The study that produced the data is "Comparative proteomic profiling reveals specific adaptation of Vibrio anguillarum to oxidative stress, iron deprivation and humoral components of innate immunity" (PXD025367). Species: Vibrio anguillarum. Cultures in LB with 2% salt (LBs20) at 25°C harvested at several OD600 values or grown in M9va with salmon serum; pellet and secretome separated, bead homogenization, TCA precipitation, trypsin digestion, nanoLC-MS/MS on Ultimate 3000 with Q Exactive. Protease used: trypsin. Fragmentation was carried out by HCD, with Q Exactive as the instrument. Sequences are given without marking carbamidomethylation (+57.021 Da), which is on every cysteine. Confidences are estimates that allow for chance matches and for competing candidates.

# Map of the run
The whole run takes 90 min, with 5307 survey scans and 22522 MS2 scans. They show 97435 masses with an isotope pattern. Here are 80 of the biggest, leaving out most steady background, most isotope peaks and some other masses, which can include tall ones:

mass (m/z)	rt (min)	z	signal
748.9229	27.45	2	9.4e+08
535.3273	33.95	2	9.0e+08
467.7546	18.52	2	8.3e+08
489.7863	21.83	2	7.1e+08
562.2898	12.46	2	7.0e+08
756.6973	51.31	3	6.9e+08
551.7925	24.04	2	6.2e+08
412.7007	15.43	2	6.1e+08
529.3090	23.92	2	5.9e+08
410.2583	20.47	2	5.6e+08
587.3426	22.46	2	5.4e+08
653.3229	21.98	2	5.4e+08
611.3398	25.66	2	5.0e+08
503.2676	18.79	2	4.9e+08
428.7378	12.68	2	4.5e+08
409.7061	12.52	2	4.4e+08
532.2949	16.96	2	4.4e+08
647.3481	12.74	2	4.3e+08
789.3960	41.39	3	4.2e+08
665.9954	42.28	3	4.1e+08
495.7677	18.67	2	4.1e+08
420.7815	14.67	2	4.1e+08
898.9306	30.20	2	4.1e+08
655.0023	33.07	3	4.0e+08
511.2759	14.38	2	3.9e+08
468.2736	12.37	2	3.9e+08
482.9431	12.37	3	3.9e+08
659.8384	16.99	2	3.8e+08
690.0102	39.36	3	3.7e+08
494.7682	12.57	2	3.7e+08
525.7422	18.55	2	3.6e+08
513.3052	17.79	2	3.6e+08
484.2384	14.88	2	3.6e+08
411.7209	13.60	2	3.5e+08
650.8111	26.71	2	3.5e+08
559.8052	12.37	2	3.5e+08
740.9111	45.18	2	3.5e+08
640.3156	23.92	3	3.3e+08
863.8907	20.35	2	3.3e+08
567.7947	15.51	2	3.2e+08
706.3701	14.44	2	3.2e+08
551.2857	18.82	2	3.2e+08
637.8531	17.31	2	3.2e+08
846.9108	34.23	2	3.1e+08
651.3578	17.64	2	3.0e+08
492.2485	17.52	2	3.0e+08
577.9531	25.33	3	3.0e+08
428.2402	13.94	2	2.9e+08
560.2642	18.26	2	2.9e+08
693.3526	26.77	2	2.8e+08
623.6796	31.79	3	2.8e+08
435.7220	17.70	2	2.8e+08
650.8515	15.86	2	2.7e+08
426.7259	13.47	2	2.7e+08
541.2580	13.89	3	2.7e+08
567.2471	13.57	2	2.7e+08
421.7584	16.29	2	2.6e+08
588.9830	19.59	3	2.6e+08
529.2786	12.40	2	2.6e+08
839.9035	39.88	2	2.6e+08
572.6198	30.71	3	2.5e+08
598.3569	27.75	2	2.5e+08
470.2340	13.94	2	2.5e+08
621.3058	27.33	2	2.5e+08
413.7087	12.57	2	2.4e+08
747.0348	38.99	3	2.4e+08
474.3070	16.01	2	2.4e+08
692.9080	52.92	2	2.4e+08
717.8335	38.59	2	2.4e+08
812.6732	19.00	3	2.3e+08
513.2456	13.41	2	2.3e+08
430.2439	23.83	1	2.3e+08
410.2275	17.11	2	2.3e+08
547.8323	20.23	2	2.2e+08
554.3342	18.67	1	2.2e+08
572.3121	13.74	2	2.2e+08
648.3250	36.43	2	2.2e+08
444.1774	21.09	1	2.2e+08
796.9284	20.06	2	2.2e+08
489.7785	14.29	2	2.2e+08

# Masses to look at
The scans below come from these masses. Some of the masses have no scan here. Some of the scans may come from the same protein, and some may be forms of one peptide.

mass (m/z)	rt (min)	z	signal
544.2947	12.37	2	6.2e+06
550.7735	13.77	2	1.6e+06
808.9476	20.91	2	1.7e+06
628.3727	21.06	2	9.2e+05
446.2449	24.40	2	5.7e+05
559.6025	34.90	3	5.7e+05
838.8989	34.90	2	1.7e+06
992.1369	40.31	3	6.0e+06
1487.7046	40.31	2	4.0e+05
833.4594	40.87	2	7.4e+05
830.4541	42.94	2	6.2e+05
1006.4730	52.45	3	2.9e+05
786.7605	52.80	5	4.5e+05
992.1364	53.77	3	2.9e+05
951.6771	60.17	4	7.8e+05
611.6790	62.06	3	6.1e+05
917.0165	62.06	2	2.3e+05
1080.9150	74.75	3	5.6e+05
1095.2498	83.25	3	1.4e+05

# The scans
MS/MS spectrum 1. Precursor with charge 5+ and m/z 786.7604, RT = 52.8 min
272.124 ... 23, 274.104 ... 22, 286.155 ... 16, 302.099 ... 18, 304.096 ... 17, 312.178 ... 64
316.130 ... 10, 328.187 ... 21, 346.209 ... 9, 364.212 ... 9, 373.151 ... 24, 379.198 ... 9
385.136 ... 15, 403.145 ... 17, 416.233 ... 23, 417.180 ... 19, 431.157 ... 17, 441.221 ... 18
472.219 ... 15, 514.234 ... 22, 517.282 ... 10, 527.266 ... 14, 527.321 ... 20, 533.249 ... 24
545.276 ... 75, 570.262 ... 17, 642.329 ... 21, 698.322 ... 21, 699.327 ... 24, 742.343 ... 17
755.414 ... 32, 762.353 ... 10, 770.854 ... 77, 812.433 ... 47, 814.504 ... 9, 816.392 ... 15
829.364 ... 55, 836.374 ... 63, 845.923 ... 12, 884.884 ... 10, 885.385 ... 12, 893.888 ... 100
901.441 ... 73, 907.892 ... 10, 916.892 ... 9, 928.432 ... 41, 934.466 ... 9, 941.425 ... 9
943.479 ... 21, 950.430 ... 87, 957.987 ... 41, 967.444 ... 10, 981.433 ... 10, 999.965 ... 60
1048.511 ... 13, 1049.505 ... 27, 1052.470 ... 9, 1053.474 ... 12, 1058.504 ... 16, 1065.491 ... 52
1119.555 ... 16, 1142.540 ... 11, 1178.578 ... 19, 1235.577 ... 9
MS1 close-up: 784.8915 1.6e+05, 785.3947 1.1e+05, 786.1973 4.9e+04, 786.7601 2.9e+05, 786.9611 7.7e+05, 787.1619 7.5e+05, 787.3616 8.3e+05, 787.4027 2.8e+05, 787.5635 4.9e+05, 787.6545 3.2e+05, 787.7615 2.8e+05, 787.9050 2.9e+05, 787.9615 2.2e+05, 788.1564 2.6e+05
Leading candidate: KVGMEPLGMDGESEGEWVVLDMGSSMLHVMQEEHR
Conf.: 0.99
Source protein: Ribosomal silencing factor RsfS (rsfS, A0A289GAT7)
Matched peaks: 312.178 [y(2)] | 441.221 [y(3)] | 570.262 [y(4)] | 698.322 [y(5)] | 829.364 [y(6)] | 928.432 [y(7)] | 1065.491 [y(8)] | 533.249 [y(8)^2+] | 1178.578 [y(9)] | 742.343 [y(12)^2+] | 770.854 [y(13)^2+] | 514.234 [y(13)^3+] | 836.374 [y(14)^2+] | 893.888 [y(15)^2+] | 950.430 [y(16)^2+] | 999.965 [y(17)^2+] | 1049.505 [y(18)^2+] | 1142.540 [y(19)^2+] | 1235.577 [y(21)^2+] | 416.233 [b(4)] | 545.276 [b(5)] | 642.329 [b(6)] | 755.414 [b(7)] | 812.433 [b(8)] | 943.479 [b(9)] | 1058.504 [b(10)] | 916.892 [b(17)^2+] | 884.884 [y(15)-H2O^2+] | 941.425 [y(16)-H2O^2+] | 527.266 [b(5)-H2O] | 907.892 [b(17)-H2O^2+] | 517.282 [a(5)] | 274.104 [int(GES)] | 286.155 [int(WV)] | 302.099 [int(DGE)] | 304.096 [int(GMD)] | 316.130 [int(EW)] | 328.187 [int(VLD)] | 373.151 [int(GEW)] | 403.145 [int(GESE)] | 417.180 [int(VGME)] | 472.219 [int(GEWV)] | 885.385 [y(15)-H2O^2+ iso1]

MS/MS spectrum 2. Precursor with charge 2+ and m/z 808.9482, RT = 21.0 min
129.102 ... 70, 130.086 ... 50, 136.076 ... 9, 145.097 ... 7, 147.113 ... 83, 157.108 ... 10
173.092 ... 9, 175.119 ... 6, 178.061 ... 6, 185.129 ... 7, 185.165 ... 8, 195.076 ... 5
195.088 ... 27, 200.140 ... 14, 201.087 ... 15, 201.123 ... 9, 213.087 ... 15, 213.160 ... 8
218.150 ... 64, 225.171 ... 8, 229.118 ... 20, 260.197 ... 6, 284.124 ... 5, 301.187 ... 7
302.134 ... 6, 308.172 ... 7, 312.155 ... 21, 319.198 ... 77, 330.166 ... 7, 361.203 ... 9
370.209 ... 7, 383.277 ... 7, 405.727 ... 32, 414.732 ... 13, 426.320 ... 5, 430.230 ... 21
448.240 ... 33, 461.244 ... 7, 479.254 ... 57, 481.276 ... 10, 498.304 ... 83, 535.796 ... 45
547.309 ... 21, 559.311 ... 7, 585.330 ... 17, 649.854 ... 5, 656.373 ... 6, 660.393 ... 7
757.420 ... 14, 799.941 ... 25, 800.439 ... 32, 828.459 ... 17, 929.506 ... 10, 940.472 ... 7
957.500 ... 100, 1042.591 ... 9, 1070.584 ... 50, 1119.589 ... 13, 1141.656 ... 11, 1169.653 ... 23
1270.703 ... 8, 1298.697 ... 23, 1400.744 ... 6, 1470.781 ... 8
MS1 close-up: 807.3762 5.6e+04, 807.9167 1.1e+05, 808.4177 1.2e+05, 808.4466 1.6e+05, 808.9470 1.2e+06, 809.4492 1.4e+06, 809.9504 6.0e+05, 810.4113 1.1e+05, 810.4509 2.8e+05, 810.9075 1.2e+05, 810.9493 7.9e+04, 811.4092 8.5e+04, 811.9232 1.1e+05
Leading candidate: ELVRASTVSSFHRK
Conf.: 0.20
Not ruled out: GHITDAVHILPSDIK selected as M+1 (confidence 0.10); something else (confidence 0.70)
More than one sequence is compatible with the scan.
Matched peaks for the leading candidate: 147.113 [y(1)] | 1119.589 [y(10)] | 498.304 [b(4)] | 656.373 [b(6)] | 757.420 [b(7)] | 1470.781 [b(13)] | 129.102 [y(1)-H2O] | 130.086 [y(1)-NH3] | 481.276 [b(4)-NH3] | 370.209 [b(7)-H2O^2+] | 799.941 [prec-H2O^2+] | 800.439 [prec-NH3^2+]

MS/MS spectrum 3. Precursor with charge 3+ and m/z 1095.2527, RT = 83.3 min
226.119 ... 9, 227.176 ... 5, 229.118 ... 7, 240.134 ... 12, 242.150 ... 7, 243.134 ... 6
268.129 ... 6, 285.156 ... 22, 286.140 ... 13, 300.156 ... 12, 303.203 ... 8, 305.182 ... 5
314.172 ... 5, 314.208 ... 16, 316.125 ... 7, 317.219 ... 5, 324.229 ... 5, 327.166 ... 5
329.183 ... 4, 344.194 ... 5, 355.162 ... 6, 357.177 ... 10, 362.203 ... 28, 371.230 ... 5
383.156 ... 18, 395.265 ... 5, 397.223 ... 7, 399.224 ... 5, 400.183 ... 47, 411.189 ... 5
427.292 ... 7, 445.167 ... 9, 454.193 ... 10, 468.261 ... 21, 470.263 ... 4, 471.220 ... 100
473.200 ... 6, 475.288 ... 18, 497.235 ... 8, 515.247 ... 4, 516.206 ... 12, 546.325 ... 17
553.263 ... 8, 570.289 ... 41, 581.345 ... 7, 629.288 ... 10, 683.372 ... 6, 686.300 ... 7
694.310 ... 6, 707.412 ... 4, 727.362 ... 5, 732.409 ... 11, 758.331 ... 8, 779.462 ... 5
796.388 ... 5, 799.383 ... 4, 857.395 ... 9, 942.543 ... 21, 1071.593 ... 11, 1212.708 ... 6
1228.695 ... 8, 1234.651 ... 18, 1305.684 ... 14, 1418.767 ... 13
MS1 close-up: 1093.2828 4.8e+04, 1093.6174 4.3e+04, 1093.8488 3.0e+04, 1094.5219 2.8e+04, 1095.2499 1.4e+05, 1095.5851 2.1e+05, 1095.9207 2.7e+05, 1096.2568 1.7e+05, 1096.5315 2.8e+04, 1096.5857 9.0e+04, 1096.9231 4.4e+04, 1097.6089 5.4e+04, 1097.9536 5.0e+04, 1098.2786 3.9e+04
Leading candidate: [+43.0058]-QLDAVINTQGVEALEGAIIAYEPIWAIGTGK
Conf.: 0.90
Source protein: Triosephosphate isomerase (tpiA, A0A1Q1LNH0)
Matched peaks: 305.182 [y(3)] | 362.203 [y(4)] | 475.288 [y(5)] | 546.325 [y(6)] | 732.409 [y(7)] | 942.543 [y(9)] | 1071.593 [y(10)] | 1234.651 [y(11)] | 1305.684 [y(12)] | 1418.767 [y(13)] | 285.156 [b(2)] | 400.183 [b(3)] | 471.220 [b(4)] | 570.289 [b(5)] | 683.372 [b(6)] | 344.194 [y(4)-H2O] | 268.129 [b(2)-NH3] | 383.156 [b(3)-NH3] | 454.193 [b(4)-NH3] | 553.263 [b(5)-NH3] | 227.176 [int(II)] | 229.118 [int(LD)] | 242.150 [int(GAI)] | 243.134 [int(LE)] | 286.140 [int(DAV)] | 300.156 [int(LDA)] | 314.172 [int(EAL)] | 329.183 [int(INT)] | 357.177 [int(GVEA)] | 397.223 [int(PIW)] | 399.224 [int(LDAV)] | 468.261 [int(PIWA)] | 581.345 [int(PIWAI)]

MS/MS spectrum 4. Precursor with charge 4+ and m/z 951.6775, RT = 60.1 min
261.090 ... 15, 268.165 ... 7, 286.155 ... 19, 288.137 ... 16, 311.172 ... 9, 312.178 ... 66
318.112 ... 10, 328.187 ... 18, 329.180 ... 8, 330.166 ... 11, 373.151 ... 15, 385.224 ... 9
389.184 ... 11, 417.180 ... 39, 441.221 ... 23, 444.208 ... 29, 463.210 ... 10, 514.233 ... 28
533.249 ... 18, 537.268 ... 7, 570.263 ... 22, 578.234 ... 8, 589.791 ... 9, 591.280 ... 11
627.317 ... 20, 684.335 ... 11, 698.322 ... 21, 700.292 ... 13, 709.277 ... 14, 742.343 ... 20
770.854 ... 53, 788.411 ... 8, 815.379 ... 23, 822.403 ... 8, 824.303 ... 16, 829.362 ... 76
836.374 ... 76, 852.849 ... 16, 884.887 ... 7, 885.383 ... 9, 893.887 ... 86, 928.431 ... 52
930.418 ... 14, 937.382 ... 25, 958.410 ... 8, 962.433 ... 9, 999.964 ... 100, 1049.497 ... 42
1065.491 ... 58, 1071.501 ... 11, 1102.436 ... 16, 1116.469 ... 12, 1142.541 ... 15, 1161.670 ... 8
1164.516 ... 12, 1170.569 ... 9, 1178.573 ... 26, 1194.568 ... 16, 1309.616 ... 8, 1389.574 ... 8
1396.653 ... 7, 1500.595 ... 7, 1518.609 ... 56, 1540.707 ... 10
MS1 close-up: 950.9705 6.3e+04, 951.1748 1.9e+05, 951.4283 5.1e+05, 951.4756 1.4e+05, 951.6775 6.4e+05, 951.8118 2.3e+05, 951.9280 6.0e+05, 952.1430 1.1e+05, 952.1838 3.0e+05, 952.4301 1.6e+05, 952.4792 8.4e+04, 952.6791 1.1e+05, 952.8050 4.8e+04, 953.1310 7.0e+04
Leading candidate: VGMEPLGMDGESEGEWVVLDMGSSMLHVMQEEHR selected as M+2
Conf.: 0.99
Source protein: Ribosomal silencing factor RsfS (rsfS, A0A289GAT7)
Matched peaks: 312.178 [y(2)] | 441.221 [y(3)] | 570.263 [y(4)] | 698.322 [y(5)] | 829.362 [y(6)] | 928.431 [y(7)] | 1065.491 [y(8)] | 533.249 [y(8)^2+] | 1178.573 [y(9)] | 589.791 [y(9)^2+] | 1309.616 [y(10)] | 1396.653 [y(11)] | 742.343 [y(12)^2+] | 1540.707 [y(13)] | 770.854 [y(13)^2+] | 836.374 [y(14)^2+] | 893.887 [y(15)^2+] | 999.964 [y(17)^2+] | 1049.497 [y(18)^2+] | 1142.541 [y(19)^2+] | 288.137 [b(3)] | 417.180 [b(4)] | 514.233 [b(5)] | 627.317 [b(6)] | 684.335 [b(7)] | 815.379 [b(8)] | 1116.469 [b(11)] | 1389.574 [b(14)] | 1518.609 [b(15)] | 884.887 [y(15)-H2O^2+] | 1500.595 [b(15)-H2O] | 389.184 [a(4)] | 261.090 [int(ME)] | 268.165 [int(PLG)] | 286.155 [int(WV)] | 318.112 [int(GME)] | 328.187 [int(VLD)] | 373.151 [int(GEW)] | 385.224 [int(WVV)] | 885.383 [y(15)-H2O^2+ iso1]

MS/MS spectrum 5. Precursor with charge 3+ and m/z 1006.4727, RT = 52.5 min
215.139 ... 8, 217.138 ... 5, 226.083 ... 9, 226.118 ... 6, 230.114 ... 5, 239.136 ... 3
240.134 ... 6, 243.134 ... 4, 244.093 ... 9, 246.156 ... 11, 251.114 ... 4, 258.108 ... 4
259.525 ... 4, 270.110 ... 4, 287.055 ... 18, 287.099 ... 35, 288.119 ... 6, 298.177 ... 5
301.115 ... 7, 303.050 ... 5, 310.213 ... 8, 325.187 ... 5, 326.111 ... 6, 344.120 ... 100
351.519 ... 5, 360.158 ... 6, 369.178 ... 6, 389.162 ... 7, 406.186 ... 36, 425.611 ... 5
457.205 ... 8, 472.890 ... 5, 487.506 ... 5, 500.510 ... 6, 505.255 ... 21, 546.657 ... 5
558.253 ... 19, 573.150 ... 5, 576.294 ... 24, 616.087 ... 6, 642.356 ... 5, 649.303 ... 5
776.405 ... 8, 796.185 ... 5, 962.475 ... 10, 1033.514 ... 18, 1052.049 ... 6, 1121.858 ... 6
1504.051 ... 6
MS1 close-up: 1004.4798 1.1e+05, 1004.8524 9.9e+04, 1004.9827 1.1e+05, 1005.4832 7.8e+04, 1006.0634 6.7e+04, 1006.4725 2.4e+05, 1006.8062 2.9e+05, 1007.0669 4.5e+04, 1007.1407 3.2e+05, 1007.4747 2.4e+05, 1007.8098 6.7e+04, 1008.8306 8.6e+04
Leading candidate: [+43.0058]-ENGLTPVLCIGESEAQNEAGETVAVCAR
Conf.: 0.40
Not ruled out: something else (confidence 0.60)
Source protein: Triosephosphate isomerase (tpiA, A0A1Q1LNH0), if the peptide is right
Matched peaks: 246.156 [y(2)] | 406.186 [y(3)] | 505.255 [y(4)] | 576.294 [y(5)] | 776.405 [y(7)] | 962.475 [y(9)] | 1033.514 [y(10)] | 287.099 [b(2)] | 344.120 [b(3)] | 457.205 [b(4)] | 558.253 [b(5)] | 389.162 [y(3)-NH3] | 326.111 [b(3)-H2O] | 215.139 [int(LT)] | 226.083 [int(NE-H2O)] | 244.093 [int(NE)] | 258.108 [int(EAG)] | 270.110 [int(SEA-H2O)] | 288.119 [int(SEA)] | 298.177 [int(TPV)] | 310.213 [int(PVL)]

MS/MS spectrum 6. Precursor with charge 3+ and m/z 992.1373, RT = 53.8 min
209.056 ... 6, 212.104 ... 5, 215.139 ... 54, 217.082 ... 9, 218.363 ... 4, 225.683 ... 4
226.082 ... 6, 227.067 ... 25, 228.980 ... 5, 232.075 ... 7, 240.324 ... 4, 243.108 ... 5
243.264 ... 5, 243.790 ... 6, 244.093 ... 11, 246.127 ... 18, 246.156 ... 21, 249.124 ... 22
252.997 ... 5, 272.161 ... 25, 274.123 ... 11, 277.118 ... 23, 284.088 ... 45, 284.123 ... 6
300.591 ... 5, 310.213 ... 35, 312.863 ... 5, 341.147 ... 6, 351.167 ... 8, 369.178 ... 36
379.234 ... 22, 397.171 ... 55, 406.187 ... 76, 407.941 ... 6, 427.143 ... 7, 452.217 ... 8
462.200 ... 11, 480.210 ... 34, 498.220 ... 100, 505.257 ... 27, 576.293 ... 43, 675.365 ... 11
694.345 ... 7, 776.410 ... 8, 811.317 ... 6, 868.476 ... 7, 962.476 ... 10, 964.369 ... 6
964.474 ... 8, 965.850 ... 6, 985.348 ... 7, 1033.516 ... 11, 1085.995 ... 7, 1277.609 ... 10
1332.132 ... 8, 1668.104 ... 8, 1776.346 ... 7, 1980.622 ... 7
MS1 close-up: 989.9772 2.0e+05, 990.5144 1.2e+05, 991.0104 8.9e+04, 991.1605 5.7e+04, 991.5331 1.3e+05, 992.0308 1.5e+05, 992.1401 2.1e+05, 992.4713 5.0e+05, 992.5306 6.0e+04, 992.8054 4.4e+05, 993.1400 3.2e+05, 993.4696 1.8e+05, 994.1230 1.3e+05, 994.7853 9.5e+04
Leading candidate: ENGLTPVLCIGESEAQNEAGETVAVCAR
Conf.: 0.90
Source protein: Triosephosphate isomerase (tpiA, A0A1Q1LNH0)
Matched peaks: 246.156 [y(2)] | 406.187 [y(3)] | 505.257 [y(4)] | 576.293 [y(5)] | 675.365 [y(6)] | 776.410 [y(7)] | 962.476 [y(9)] | 1033.516 [y(10)] | 244.093 [b(2)] | 226.082 [b(2)-H2O] | 227.067 [b(2)-NH3] | 284.088 [b(3)-NH3] | 397.171 [b(4)-NH3] | 498.220 [b(5)-NH3] | 694.345 [b(7)-NH3] | 215.139 [int(LT)] | 217.082 [int(ES)] | 232.075 [int(CA)] | 243.108 [int(QN)] | 246.127 [int(LC-CO)] | 272.161 [int(GLT)] | 274.123 [int(LC)] | 310.213 [int(PVL)]

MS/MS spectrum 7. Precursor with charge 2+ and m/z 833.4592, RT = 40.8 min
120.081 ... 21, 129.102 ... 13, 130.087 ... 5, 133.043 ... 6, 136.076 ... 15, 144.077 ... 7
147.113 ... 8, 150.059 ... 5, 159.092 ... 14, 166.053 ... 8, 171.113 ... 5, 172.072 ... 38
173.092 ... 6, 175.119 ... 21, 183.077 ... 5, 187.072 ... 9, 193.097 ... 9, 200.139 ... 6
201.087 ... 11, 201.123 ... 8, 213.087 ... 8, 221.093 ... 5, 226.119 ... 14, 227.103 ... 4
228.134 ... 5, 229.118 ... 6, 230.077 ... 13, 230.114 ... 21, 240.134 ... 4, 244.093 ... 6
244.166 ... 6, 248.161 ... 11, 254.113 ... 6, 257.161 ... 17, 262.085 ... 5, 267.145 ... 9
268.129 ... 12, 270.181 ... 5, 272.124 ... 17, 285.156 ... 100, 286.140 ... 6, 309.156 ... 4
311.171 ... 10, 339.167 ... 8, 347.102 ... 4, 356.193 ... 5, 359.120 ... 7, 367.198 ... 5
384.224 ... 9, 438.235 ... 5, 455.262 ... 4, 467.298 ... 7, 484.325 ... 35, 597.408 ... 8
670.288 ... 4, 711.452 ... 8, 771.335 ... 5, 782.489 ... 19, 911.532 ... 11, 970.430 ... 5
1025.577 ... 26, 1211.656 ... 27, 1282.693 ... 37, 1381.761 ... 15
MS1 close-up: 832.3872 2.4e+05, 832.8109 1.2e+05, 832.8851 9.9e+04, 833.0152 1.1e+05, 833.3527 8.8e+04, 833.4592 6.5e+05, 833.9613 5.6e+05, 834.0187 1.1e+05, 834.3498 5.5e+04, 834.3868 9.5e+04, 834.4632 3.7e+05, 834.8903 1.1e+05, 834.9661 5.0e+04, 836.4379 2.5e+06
Leading candidate: NGLVAWNEANLPLVR
Conf.: 0.99
Source protein: Rhodanese-like domain-containing protein (ERJ77_08830, A0AAW4BDW7)
Matched peaks: 175.119 [y(1)] | 484.325 [y(4)] | 597.408 [y(5)] | 711.452 [y(6)] | 782.489 [y(7)] | 911.532 [y(8)] | 1025.577 [y(9)] | 1211.656 [y(10)] | 1282.693 [y(11)] | 1381.761 [y(12)] | 172.072 [b(2)] | 285.156 [b(3)] | 384.224 [b(4)] | 455.262 [b(5)] | 467.298 [y(4)-NH3] | 267.145 [b(3)-H2O] | 268.129 [b(3)-NH3] | 367.198 [b(4)-NH3] | 438.235 [b(5)-NH3] | 144.077 [a(2)] | 257.161 [a(3)] | 171.113 [int(GL)] | 173.092 [int(EA-CO)] | 183.077 [int(EA-H2O)] | 200.139 [int(NL-CO)] | 201.087 [int(EA)] | 228.134 [int(NL)] | 244.093 [int(NE)] | 270.181 [int(GLV)] | 159.092 [imm W]

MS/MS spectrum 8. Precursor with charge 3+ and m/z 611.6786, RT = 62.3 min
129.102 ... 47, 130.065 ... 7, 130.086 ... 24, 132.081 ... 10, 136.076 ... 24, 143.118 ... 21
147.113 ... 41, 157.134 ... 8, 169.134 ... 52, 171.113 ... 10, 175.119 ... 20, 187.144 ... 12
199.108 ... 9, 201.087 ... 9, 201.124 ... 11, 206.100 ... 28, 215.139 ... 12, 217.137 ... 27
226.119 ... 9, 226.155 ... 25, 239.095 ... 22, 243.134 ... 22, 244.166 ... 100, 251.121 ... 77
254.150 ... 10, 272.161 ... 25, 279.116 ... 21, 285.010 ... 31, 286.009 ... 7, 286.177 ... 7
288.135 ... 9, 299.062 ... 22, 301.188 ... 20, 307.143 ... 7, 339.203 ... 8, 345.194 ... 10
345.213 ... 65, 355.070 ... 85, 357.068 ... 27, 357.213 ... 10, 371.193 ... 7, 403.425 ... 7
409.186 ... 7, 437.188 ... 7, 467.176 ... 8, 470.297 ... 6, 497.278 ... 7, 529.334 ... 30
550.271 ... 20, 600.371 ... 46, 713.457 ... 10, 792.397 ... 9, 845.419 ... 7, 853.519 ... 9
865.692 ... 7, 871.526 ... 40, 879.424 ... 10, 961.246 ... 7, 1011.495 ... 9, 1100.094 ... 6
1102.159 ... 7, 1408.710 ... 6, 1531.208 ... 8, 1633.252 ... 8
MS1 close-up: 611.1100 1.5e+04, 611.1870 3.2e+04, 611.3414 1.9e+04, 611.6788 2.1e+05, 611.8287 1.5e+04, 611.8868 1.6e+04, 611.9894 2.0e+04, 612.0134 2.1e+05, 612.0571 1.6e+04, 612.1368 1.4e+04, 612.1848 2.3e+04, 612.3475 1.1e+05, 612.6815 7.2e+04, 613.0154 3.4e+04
Leading candidate: MFTGIIEAVGTLAAITPK
Conf.: 0.99
Source protein: Riboflavin synthase (PL14_05575, A0ABD4QSN3)
Matched peaks: 147.113 [y(1)] | 244.166 [y(2)] | 345.213 [y(3)] | 529.334 [y(5)] | 600.371 [y(6)] | 713.457 [y(7)] | 871.526 [y(9)] | 279.116 [b(2)] | 437.188 [b(4)] | 550.271 [b(5)] | 792.397 [b(7)] | 129.102 [y(1)-H2O] | 130.086 [y(1)-NH3] | 226.155 [y(2)-H2O] | 853.519 [y(9)-H2O] | 845.419 [b(8)-H2O] | 251.121 [a(2)] | 254.150 [int(TGI-H2O)] | 272.161 [int(TGI)] | 286.177 [int(TLA)] | 357.213 [int(TLAA)]

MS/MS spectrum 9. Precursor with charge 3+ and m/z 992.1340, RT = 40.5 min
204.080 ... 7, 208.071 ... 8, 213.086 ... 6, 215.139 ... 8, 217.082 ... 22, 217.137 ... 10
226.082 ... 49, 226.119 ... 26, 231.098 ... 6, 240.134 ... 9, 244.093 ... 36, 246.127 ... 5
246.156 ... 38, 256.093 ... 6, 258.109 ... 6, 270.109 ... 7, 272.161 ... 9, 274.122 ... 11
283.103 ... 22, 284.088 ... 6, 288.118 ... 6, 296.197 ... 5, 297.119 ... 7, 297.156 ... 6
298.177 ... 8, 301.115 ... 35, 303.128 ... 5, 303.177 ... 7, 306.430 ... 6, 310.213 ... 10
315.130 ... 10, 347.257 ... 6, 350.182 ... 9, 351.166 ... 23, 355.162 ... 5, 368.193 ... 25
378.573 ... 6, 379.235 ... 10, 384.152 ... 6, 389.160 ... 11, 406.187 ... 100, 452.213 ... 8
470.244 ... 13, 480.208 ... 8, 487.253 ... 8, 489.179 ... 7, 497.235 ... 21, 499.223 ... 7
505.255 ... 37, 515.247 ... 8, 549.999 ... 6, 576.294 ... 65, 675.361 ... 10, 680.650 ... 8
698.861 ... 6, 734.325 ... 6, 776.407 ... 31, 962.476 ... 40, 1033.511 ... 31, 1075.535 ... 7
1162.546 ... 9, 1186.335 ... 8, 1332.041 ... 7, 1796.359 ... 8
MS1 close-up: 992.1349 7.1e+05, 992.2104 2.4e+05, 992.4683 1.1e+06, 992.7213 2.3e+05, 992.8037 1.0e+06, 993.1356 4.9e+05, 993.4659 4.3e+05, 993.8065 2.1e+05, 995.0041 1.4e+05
Same precursor as scan 6, but 13 min earlier. Recurring here: that scan's y(2), y(3), y(4), y(5), y(6), y(7), y(9) and y(10).
Leading candidate: ENGLTPVLCIGESEAQNEAGETVAVCAR
Conf.: 0.90
Source protein: Triosephosphate isomerase (tpiA, A0A1Q1LNH0)
Matched peaks: 246.156 [y(2)] | 406.187 [y(3)] | 505.255 [y(4)] | 576.294 [y(5)] | 675.361 [y(6)] | 776.407 [y(7)] | 962.476 [y(9)] | 1033.511 [y(10)] | 1162.546 [y(11)] | 244.093 [b(2)] | 301.115 [b(3)] | 515.247 [b(5)] | 389.160 [y(3)-NH3] | 226.082 [b(2)-H2O] | 283.103 [b(3)-H2O] | 284.088 [b(3)-NH3] | 497.235 [b(5)-H2O] | 487.253 [a(5)] | 213.086 [int(ET-H2O)] | 215.139 [int(LT)] | 217.082 [int(ES)] | 231.098 [int(ET)] | 246.127 [int(LC-CO)] | 258.109 [int(EAG)] | 270.109 [int(SEA-H2O)] | 272.161 [int(GLT)] | 274.122 [int(LC)] | 288.118 [int(SEA)] | 297.119 [int(NEA-H2O)] | 298.177 [int(TPV)] | 310.213 [int(PVL)] | 315.130 [int(NEA)] | 470.244 [int(PVLC)]

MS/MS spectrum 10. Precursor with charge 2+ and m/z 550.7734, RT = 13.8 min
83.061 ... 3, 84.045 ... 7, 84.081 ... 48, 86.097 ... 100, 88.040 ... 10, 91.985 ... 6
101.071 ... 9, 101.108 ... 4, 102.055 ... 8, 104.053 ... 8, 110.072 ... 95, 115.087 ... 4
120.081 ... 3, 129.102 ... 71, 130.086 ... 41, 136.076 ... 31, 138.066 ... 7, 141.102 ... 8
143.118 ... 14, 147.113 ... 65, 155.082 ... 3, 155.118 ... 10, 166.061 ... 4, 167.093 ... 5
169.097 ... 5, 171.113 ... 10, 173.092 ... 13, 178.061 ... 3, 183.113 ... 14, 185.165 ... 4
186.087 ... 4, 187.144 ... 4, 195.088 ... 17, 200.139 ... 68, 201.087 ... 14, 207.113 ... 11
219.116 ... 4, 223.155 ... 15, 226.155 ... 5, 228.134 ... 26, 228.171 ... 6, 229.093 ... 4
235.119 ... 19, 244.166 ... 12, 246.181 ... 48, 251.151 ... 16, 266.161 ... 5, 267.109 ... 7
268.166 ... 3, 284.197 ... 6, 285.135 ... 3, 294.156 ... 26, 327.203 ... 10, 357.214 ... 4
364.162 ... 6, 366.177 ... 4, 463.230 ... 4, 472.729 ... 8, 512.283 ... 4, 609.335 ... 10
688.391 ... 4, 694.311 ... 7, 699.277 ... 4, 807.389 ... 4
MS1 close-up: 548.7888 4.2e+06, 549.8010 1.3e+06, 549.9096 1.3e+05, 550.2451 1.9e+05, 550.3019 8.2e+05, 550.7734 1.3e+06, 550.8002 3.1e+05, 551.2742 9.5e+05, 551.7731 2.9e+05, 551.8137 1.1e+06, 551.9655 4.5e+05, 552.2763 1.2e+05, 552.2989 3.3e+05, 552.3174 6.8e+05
Leading candidate: VGHLDMSDVK
Conf.: 0.99
Source protein: Riboflavin synthase (PL14_05575, A0ABD4QSN3)
Matched peaks: 147.113 [y(1)] | 246.181 [y(2)] | 694.311 [y(6)] | 807.389 [y(7)] | 472.729 [y(8)^2+] | 294.156 [b(3)] | 130.086 [y(1)-NH3] | 228.171 [y(2)-H2O] | 129.102 [a(2)] | 266.161 [a(3)] | 167.093 [int(GH-CO)] | 195.088 [int(GH)] | 223.155 [int(HL-CO)] | 251.151 [int(HL)] | 366.177 [int(HLD)] | 84.081 [imm K-NH3] | 86.097 [imm L/I] | 88.040 [imm D] | 101.108 [imm K] | 104.053 [imm M] | 110.072 [imm H]

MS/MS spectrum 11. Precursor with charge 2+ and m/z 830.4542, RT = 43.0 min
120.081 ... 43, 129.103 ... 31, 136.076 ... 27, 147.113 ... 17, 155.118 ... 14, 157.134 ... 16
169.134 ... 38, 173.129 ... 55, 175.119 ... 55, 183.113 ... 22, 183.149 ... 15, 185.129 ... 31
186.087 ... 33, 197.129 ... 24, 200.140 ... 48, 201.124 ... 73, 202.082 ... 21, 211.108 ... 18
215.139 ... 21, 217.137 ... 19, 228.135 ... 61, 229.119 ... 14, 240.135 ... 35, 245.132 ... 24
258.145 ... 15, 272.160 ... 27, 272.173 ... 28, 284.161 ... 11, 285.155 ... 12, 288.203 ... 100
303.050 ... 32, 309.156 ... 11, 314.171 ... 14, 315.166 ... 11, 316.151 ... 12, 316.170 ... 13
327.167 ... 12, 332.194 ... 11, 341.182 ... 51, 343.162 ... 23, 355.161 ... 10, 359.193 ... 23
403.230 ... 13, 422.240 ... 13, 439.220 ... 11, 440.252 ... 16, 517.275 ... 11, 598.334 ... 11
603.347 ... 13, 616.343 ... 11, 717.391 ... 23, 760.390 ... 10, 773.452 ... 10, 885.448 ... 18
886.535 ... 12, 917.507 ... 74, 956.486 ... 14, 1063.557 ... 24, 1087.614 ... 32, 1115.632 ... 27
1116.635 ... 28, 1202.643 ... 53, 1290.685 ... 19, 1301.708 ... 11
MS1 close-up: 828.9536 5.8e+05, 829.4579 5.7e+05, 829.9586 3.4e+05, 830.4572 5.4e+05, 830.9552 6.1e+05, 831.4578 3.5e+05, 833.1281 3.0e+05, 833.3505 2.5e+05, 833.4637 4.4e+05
Leading candidate: GSITVDGISLTVNDLR
Conf.: 0.99
Source protein: Riboflavin synthase (PL14_05575, A0ABD4QSN3)
Matched peaks: 175.119 [y(1)] | 288.203 [y(2)] | 403.230 [y(3)] | 517.275 [y(4)] | 616.343 [y(5)] | 717.391 [y(6)] | 917.507 [y(8)] | 1087.614 [y(10)] | 1202.643 [y(11)] | 1301.708 [y(12)] | 258.145 [b(3)] | 359.193 [b(4)] | 598.334 [y(5)-H2O] | 240.135 [b(3)-H2O] | 341.182 [b(4)-H2O] | 440.252 [b(5)-H2O] | 315.166 [int(TVN)] | 316.151 [int(TVD)] | 343.162 [int(NDL)]

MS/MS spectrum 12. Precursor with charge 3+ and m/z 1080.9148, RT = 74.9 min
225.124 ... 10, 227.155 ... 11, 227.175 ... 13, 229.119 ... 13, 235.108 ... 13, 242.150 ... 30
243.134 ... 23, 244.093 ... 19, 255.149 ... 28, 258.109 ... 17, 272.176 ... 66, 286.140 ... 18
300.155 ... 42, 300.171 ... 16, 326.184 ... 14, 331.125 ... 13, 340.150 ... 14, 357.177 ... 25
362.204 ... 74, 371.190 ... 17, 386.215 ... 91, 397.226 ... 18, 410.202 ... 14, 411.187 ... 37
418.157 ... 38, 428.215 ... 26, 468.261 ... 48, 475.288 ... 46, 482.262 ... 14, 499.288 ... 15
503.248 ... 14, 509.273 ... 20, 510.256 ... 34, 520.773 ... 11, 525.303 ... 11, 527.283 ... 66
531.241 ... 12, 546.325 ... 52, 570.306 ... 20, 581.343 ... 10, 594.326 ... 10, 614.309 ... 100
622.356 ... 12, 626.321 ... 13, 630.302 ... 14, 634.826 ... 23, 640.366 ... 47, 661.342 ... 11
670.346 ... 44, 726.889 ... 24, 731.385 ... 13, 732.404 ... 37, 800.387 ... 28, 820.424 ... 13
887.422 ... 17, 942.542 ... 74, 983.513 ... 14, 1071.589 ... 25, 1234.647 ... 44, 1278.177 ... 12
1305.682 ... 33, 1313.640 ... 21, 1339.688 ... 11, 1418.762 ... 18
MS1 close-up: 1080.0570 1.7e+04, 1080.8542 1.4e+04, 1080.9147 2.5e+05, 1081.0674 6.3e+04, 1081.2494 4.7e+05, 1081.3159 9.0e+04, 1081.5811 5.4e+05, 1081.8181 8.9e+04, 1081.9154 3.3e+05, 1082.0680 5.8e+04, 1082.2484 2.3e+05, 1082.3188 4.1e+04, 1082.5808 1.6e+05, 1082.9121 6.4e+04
Compared with scan 3, the neutral mass is about 43.01 Da lighter. Recurring here: scan 3's y(5), y(6), y(7), y(9), y(10), y(11), y(12) and y(13). Shifted by that mass: that scan's b(3) to 357.177, b(4) to 428.215, b(5) to 527.283, b(6) to 640.366.
Leading candidate: QLDAVINTQGVEALEGAIIAYEPIWAIGTGK
Conf.: 0.99
Source protein: Triosephosphate isomerase (tpiA, A0A1Q1LNH0)
Matched peaks: 362.204 [y(4)] | 475.288 [y(5)] | 546.325 [y(6)] | 732.404 [y(7)] | 942.542 [y(9)] | 1071.589 [y(10)] | 1234.647 [y(11)] | 1305.682 [y(12)] | 1418.762 [y(13)] | 242.150 [b(2)] | 357.177 [b(3)] | 428.215 [b(4)] | 527.283 [b(5)] | 640.366 [b(6)] | 983.513 [b(9)] | 1339.688 [b(13)] | 225.124 [b(2)-NH3] | 340.150 [b(3)-NH3] | 410.202 [b(4)-H2O] | 411.187 [b(4)-NH3] | 509.273 [b(5)-H2O] | 510.256 [b(5)-NH3] | 622.356 [b(6)-H2O] | 499.288 [a(5)] | 227.175 [int(II)] | 229.119 [int(LD)] | 235.108 [int(AY)] | 243.134 [int(LE)] | 258.109 [int(EGA)] | 272.176 [int(IW-CO)] | 286.140 [int(DAV)] | 300.155 [int(LDA)] | 300.171 [int(IW)] | 371.190 [int(ALEG)] | 397.226 [int(PIW)] | 468.261 [int(PIWA)] | 503.248 [int(YEPI)] | 581.343 [int(PIWAI)]

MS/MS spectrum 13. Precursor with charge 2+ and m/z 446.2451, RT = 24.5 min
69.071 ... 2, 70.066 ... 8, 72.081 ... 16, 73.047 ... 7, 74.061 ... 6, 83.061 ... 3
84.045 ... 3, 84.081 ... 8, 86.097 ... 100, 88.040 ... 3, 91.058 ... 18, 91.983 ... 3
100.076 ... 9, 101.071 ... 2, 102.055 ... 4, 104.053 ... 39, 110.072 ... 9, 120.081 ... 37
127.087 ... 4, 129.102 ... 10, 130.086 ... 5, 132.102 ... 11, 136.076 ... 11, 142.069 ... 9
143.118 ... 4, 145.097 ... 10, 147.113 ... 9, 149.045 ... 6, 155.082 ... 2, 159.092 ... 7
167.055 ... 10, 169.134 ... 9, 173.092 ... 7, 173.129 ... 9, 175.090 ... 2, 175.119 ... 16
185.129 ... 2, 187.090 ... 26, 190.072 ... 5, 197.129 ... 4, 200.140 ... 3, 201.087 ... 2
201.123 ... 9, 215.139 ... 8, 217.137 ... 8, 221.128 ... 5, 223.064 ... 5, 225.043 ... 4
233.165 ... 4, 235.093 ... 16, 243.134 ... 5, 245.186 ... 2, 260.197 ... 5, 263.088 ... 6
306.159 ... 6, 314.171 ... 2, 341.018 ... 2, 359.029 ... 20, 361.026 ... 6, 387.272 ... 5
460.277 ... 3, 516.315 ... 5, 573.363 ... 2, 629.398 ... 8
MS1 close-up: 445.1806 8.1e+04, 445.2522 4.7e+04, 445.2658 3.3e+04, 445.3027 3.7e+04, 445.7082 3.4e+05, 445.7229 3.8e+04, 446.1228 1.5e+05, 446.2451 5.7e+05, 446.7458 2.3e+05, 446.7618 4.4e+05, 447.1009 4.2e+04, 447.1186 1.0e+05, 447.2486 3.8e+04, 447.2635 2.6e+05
Leading candidate: MMLEVIR
Conf.: 0.90
Source protein: Deoxyribose-phosphate aldolase (deoC, A0ABR9Z261)
Matched peaks: 175.119 [y(1)] | 387.272 [y(3)] | 516.315 [y(4)] | 629.398 [y(5)] | 263.088 [b(2)] | 235.093 [a(2)] | 72.081 [imm V] | 84.045 [imm E-H2O] | 86.097 [imm L/I] | 102.055 [imm E] | 104.053 [imm M]

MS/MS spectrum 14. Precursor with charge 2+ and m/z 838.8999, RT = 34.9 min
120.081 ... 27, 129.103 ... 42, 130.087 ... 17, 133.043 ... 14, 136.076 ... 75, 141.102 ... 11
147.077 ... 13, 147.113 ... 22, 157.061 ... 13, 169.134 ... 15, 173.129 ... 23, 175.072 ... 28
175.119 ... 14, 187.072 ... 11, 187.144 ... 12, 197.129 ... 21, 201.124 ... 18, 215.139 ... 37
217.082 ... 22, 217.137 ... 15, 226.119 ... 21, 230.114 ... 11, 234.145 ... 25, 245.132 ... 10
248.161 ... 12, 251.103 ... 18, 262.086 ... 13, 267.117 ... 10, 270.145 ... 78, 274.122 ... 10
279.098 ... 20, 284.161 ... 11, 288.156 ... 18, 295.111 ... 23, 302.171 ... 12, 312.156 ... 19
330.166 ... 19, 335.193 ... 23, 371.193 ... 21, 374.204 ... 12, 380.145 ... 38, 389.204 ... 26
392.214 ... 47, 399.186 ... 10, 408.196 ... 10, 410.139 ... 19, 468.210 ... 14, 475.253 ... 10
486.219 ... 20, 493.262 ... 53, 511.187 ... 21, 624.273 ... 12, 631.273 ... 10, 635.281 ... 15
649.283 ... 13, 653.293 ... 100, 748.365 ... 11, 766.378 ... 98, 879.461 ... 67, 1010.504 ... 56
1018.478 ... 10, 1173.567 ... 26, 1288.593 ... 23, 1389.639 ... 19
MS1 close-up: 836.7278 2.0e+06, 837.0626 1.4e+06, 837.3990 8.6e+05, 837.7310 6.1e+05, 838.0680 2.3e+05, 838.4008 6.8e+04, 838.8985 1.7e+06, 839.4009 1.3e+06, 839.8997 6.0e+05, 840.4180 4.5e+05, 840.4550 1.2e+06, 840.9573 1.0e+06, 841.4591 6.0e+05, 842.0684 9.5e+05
Leading candidate: SSITDYMIICTGTSK
Conf.: 0.99
Source protein: Ribosomal silencing factor RsfS (rsfS, A0A289GAT7)
Matched peaks: 147.113 [y(1)] | 234.145 [y(2)] | 335.193 [y(3)] | 392.214 [y(4)] | 493.262 [y(5)] | 653.293 [y(6)] | 766.378 [y(7)] | 879.461 [y(8)] | 1010.504 [y(9)] | 1173.567 [y(10)] | 1288.593 [y(11)] | 1389.639 [y(12)] | 175.072 [b(2)] | 288.156 [b(3)] | 389.204 [b(4)] | 129.103 [y(1)-H2O] | 130.087 [y(1)-NH3] | 374.204 [y(4)-H2O] | 475.253 [y(5)-H2O] | 635.281 [y(6)-H2O] | 748.365 [y(7)-H2O] | 157.061 [b(2)-H2O] | 270.145 [b(3)-H2O] | 371.193 [b(4)-H2O] | 486.219 [b(5)-H2O] | 649.283 [b(6)-H2O] | 147.077 [a(2)] | 173.129 [int(SI-CO)] | 187.144 [int(IT-CO)] | 197.129 [int(IT-H2O)] | 201.124 [int(SI)] | 215.139 [int(IT)] | 217.082 [int(TD)] | 217.137 [int(MI-CO)] | 245.132 [int(MI)] | 251.103 [int(DY-CO)] | 262.086 [int(CT)] | 267.117 [int(YM-CO)] | 274.122 [int(IC)] | 279.098 [int(DY)] | 284.161 [int(SIT-H2O)] | 295.111 [int(YM)] | 302.171 [int(SIT)] | 312.156 [int(ITD-H2O)] | 330.166 [int(ITD)] | 380.145 [int(TDY)] | 408.196 [int(YMI)] | 410.139 [int(DYM)] | 511.187 [int(TDYM)] | 133.043 [imm C(cam)] | 136.076 [imm Y]

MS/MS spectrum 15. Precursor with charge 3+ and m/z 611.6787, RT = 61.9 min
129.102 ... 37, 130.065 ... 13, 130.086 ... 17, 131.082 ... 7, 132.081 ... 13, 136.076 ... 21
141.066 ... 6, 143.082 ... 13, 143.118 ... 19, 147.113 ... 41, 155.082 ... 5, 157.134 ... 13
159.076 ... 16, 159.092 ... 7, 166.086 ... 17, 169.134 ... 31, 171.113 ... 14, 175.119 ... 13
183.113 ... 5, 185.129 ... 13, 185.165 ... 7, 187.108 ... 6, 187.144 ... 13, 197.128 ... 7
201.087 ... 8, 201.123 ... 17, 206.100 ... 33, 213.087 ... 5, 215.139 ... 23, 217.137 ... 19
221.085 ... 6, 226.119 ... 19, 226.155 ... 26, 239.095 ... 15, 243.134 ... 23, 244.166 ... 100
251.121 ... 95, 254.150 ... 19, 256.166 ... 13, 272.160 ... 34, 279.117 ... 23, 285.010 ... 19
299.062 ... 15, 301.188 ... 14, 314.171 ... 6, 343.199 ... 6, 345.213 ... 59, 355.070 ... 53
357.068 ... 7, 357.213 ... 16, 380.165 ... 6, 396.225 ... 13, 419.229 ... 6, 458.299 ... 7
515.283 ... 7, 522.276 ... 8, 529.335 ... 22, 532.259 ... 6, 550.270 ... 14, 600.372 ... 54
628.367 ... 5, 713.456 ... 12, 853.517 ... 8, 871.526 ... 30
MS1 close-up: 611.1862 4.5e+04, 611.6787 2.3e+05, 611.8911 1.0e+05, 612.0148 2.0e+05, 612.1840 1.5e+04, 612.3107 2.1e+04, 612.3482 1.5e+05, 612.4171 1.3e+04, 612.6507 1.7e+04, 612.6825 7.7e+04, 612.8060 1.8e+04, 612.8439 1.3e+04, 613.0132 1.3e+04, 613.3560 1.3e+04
The same precursor as scan 8 and at about the same time. The peaks in common include that scan's b(5), y(1), y(2), y(3), y(5), y(6), y(7) and y(9).
Leading candidate: MFTGIIEAVGTLAAITPK
Conf.: 0.99
Source protein: Riboflavin synthase (PL14_05575, A0ABD4QSN3)
Matched peaks: 147.113 [y(1)] | 244.166 [y(2)] | 345.213 [y(3)] | 458.299 [y(4)] | 529.335 [y(5)] | 600.372 [y(6)] | 713.456 [y(7)] | 871.526 [y(9)] | 279.117 [b(2)] | 380.165 [b(3)] | 550.270 [b(5)] | 129.102 [y(1)-H2O] | 130.086 [y(1)-NH3] | 226.155 [y(2)-H2O] | 256.166 [y(5)-H2O^2+] | 853.517 [y(9)-H2O] | 532.259 [b(5)-H2O] | 251.121 [a(2)] | 522.276 [a(5)] | 131.082 [int(TG-CO)] | 141.066 [int(TG-H2O)] | 143.082 [int(AA)] | 143.118 [int(GI-CO)] | 157.134 [int(LA-CO)] | 159.076 [int(TG)] | 171.113 [int(GI)] | 185.129 [int(LA)] | 187.144 [int(TL-CO)] | 197.128 [int(TL-H2O)] | 201.087 [int(EA)] | 215.139 [int(TL)] | 243.134 [int(IE)] | 254.150 [int(TGI-H2O)] | 272.160 [int(TGI)] | 314.171 [int(IEA)] | 343.199 [int(GTLA)] | 357.213 [int(TLAA)] | 419.229 [int(FTGI)]

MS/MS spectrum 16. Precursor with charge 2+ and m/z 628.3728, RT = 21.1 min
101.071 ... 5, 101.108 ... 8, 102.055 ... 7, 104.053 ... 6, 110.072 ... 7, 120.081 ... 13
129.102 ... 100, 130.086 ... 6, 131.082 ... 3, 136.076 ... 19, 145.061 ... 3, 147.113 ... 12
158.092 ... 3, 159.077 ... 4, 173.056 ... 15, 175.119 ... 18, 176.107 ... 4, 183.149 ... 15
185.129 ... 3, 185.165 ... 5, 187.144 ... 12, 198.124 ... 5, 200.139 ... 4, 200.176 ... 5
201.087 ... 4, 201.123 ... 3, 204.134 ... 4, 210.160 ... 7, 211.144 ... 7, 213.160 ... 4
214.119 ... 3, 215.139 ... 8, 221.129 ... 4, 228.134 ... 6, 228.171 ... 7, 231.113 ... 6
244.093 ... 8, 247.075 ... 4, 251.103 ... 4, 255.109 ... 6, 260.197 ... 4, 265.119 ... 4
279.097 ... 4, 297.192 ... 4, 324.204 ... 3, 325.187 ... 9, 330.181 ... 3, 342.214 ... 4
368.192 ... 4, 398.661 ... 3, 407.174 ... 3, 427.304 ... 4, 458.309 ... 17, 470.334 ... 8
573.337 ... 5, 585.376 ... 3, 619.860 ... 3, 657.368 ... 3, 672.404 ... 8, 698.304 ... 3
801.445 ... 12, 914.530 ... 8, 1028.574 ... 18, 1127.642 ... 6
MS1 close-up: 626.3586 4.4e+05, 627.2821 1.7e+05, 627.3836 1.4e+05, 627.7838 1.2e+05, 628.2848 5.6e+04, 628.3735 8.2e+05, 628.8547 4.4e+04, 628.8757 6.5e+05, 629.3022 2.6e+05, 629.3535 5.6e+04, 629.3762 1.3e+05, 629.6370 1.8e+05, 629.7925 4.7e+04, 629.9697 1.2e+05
Leading candidate: KVNLEVDVLAR
Conf.: 0.99
Source protein: Riboflavin synthase (PL14_05575, A0ABD4QSN3)
Matched peaks: 175.119 [y(1)] | 458.309 [y(4)] | 573.337 [y(5)] | 672.404 [y(6)] | 801.445 [y(7)] | 914.530 [y(8)] | 1028.574 [y(9)] | 1127.642 [y(10)] | 228.171 [b(2)] | 342.214 [b(3)] | 158.092 [y(1)-NH3] | 210.160 [b(2)-H2O] | 211.144 [b(2)-NH3] | 324.204 [b(3)-H2O] | 325.187 [b(3)-NH3] | 101.108 [a(1)] | 200.176 [a(2)] | 619.860 [prec-NH3^2+] | 102.055 [imm E]

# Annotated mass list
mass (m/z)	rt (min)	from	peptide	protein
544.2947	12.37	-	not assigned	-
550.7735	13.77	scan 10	VGHLDMSDVK	Riboflavin synthase (A0ABD4QSN3)
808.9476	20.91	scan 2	ELVRASTVSSFHRK (only a guess)	-
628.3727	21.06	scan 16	KVNLEVDVLAR	Riboflavin synthase (A0ABD4QSN3)
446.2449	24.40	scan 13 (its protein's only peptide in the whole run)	MMLEVIR	deoC (rests on one peptide)
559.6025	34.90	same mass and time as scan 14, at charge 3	SSITDYMIICTGTSK	rsfS
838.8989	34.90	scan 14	SSITDYMIICTGTSK	rsfS
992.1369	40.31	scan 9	ENGLTPVLCIGESEAQNEAGETVAVCAR	tpiA
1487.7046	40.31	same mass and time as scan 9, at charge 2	ENGLTPVLCIGESEAQNEAGETVAVCAR	tpiA
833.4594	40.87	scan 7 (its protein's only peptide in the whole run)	NGLVAWNEANLPLVR	Rhodanese-like domain-containing protein (A0AAW4BDW7) (rests on one peptide)
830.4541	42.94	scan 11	GSITVDGISLTVNDLR	Riboflavin synthase (A0ABD4QSN3)
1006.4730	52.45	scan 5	[+43.0058]-ENGLTPVLCIGESEAQNEAGETVAVCAR (only a guess)	tpiA, if the peptide is right
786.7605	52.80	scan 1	KVGMEPLGMDGESEGEWVVLDMGSSMLHVMQEEHR	rsfS
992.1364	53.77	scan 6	ENGLTPVLCIGESEAQNEAGETVAVCAR	tpiA
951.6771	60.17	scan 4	VGMEPLGMDGESEGEWVVLDMGSSMLHVMQEEHR selected as M+2	rsfS
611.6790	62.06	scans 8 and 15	MFTGIIEAVGTLAAITPK	Riboflavin synthase (A0ABD4QSN3)
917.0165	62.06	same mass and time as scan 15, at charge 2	MFTGIIEAVGTLAAITPK	Riboflavin synthase (A0ABD4QSN3)
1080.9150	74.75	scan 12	QLDAVINTQGVEALEGAIIAYEPIWAIGTGK	tpiA
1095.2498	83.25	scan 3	[+43.0058]-QLDAVINTQGVEALEGAIIAYEPIWAIGTGK	tpiA

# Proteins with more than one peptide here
- Scans 1, 4 and 14: 3 peptides of Ribosomal silencing factor RsfS (rsfS, A0A289GAT7). These scans cover residues 31-45 and 61-95 of its 105 residues.
- Scans 3, 6, 9 and 12: 2 peptides of Triosephosphate isomerase (tpiA, A0A1Q1LNH0). These scans cover residues 120-178 of its 257 residues. Scan 5 may belong here too.
- Scans 8, 10, 11, 15 and 16: 4 peptides of Riboflavin synthase (PL14_05575, A0ABD4QSN3). These scans cover residues 1-18, 28-37, 137-152 and 178-188 of its 218 residues.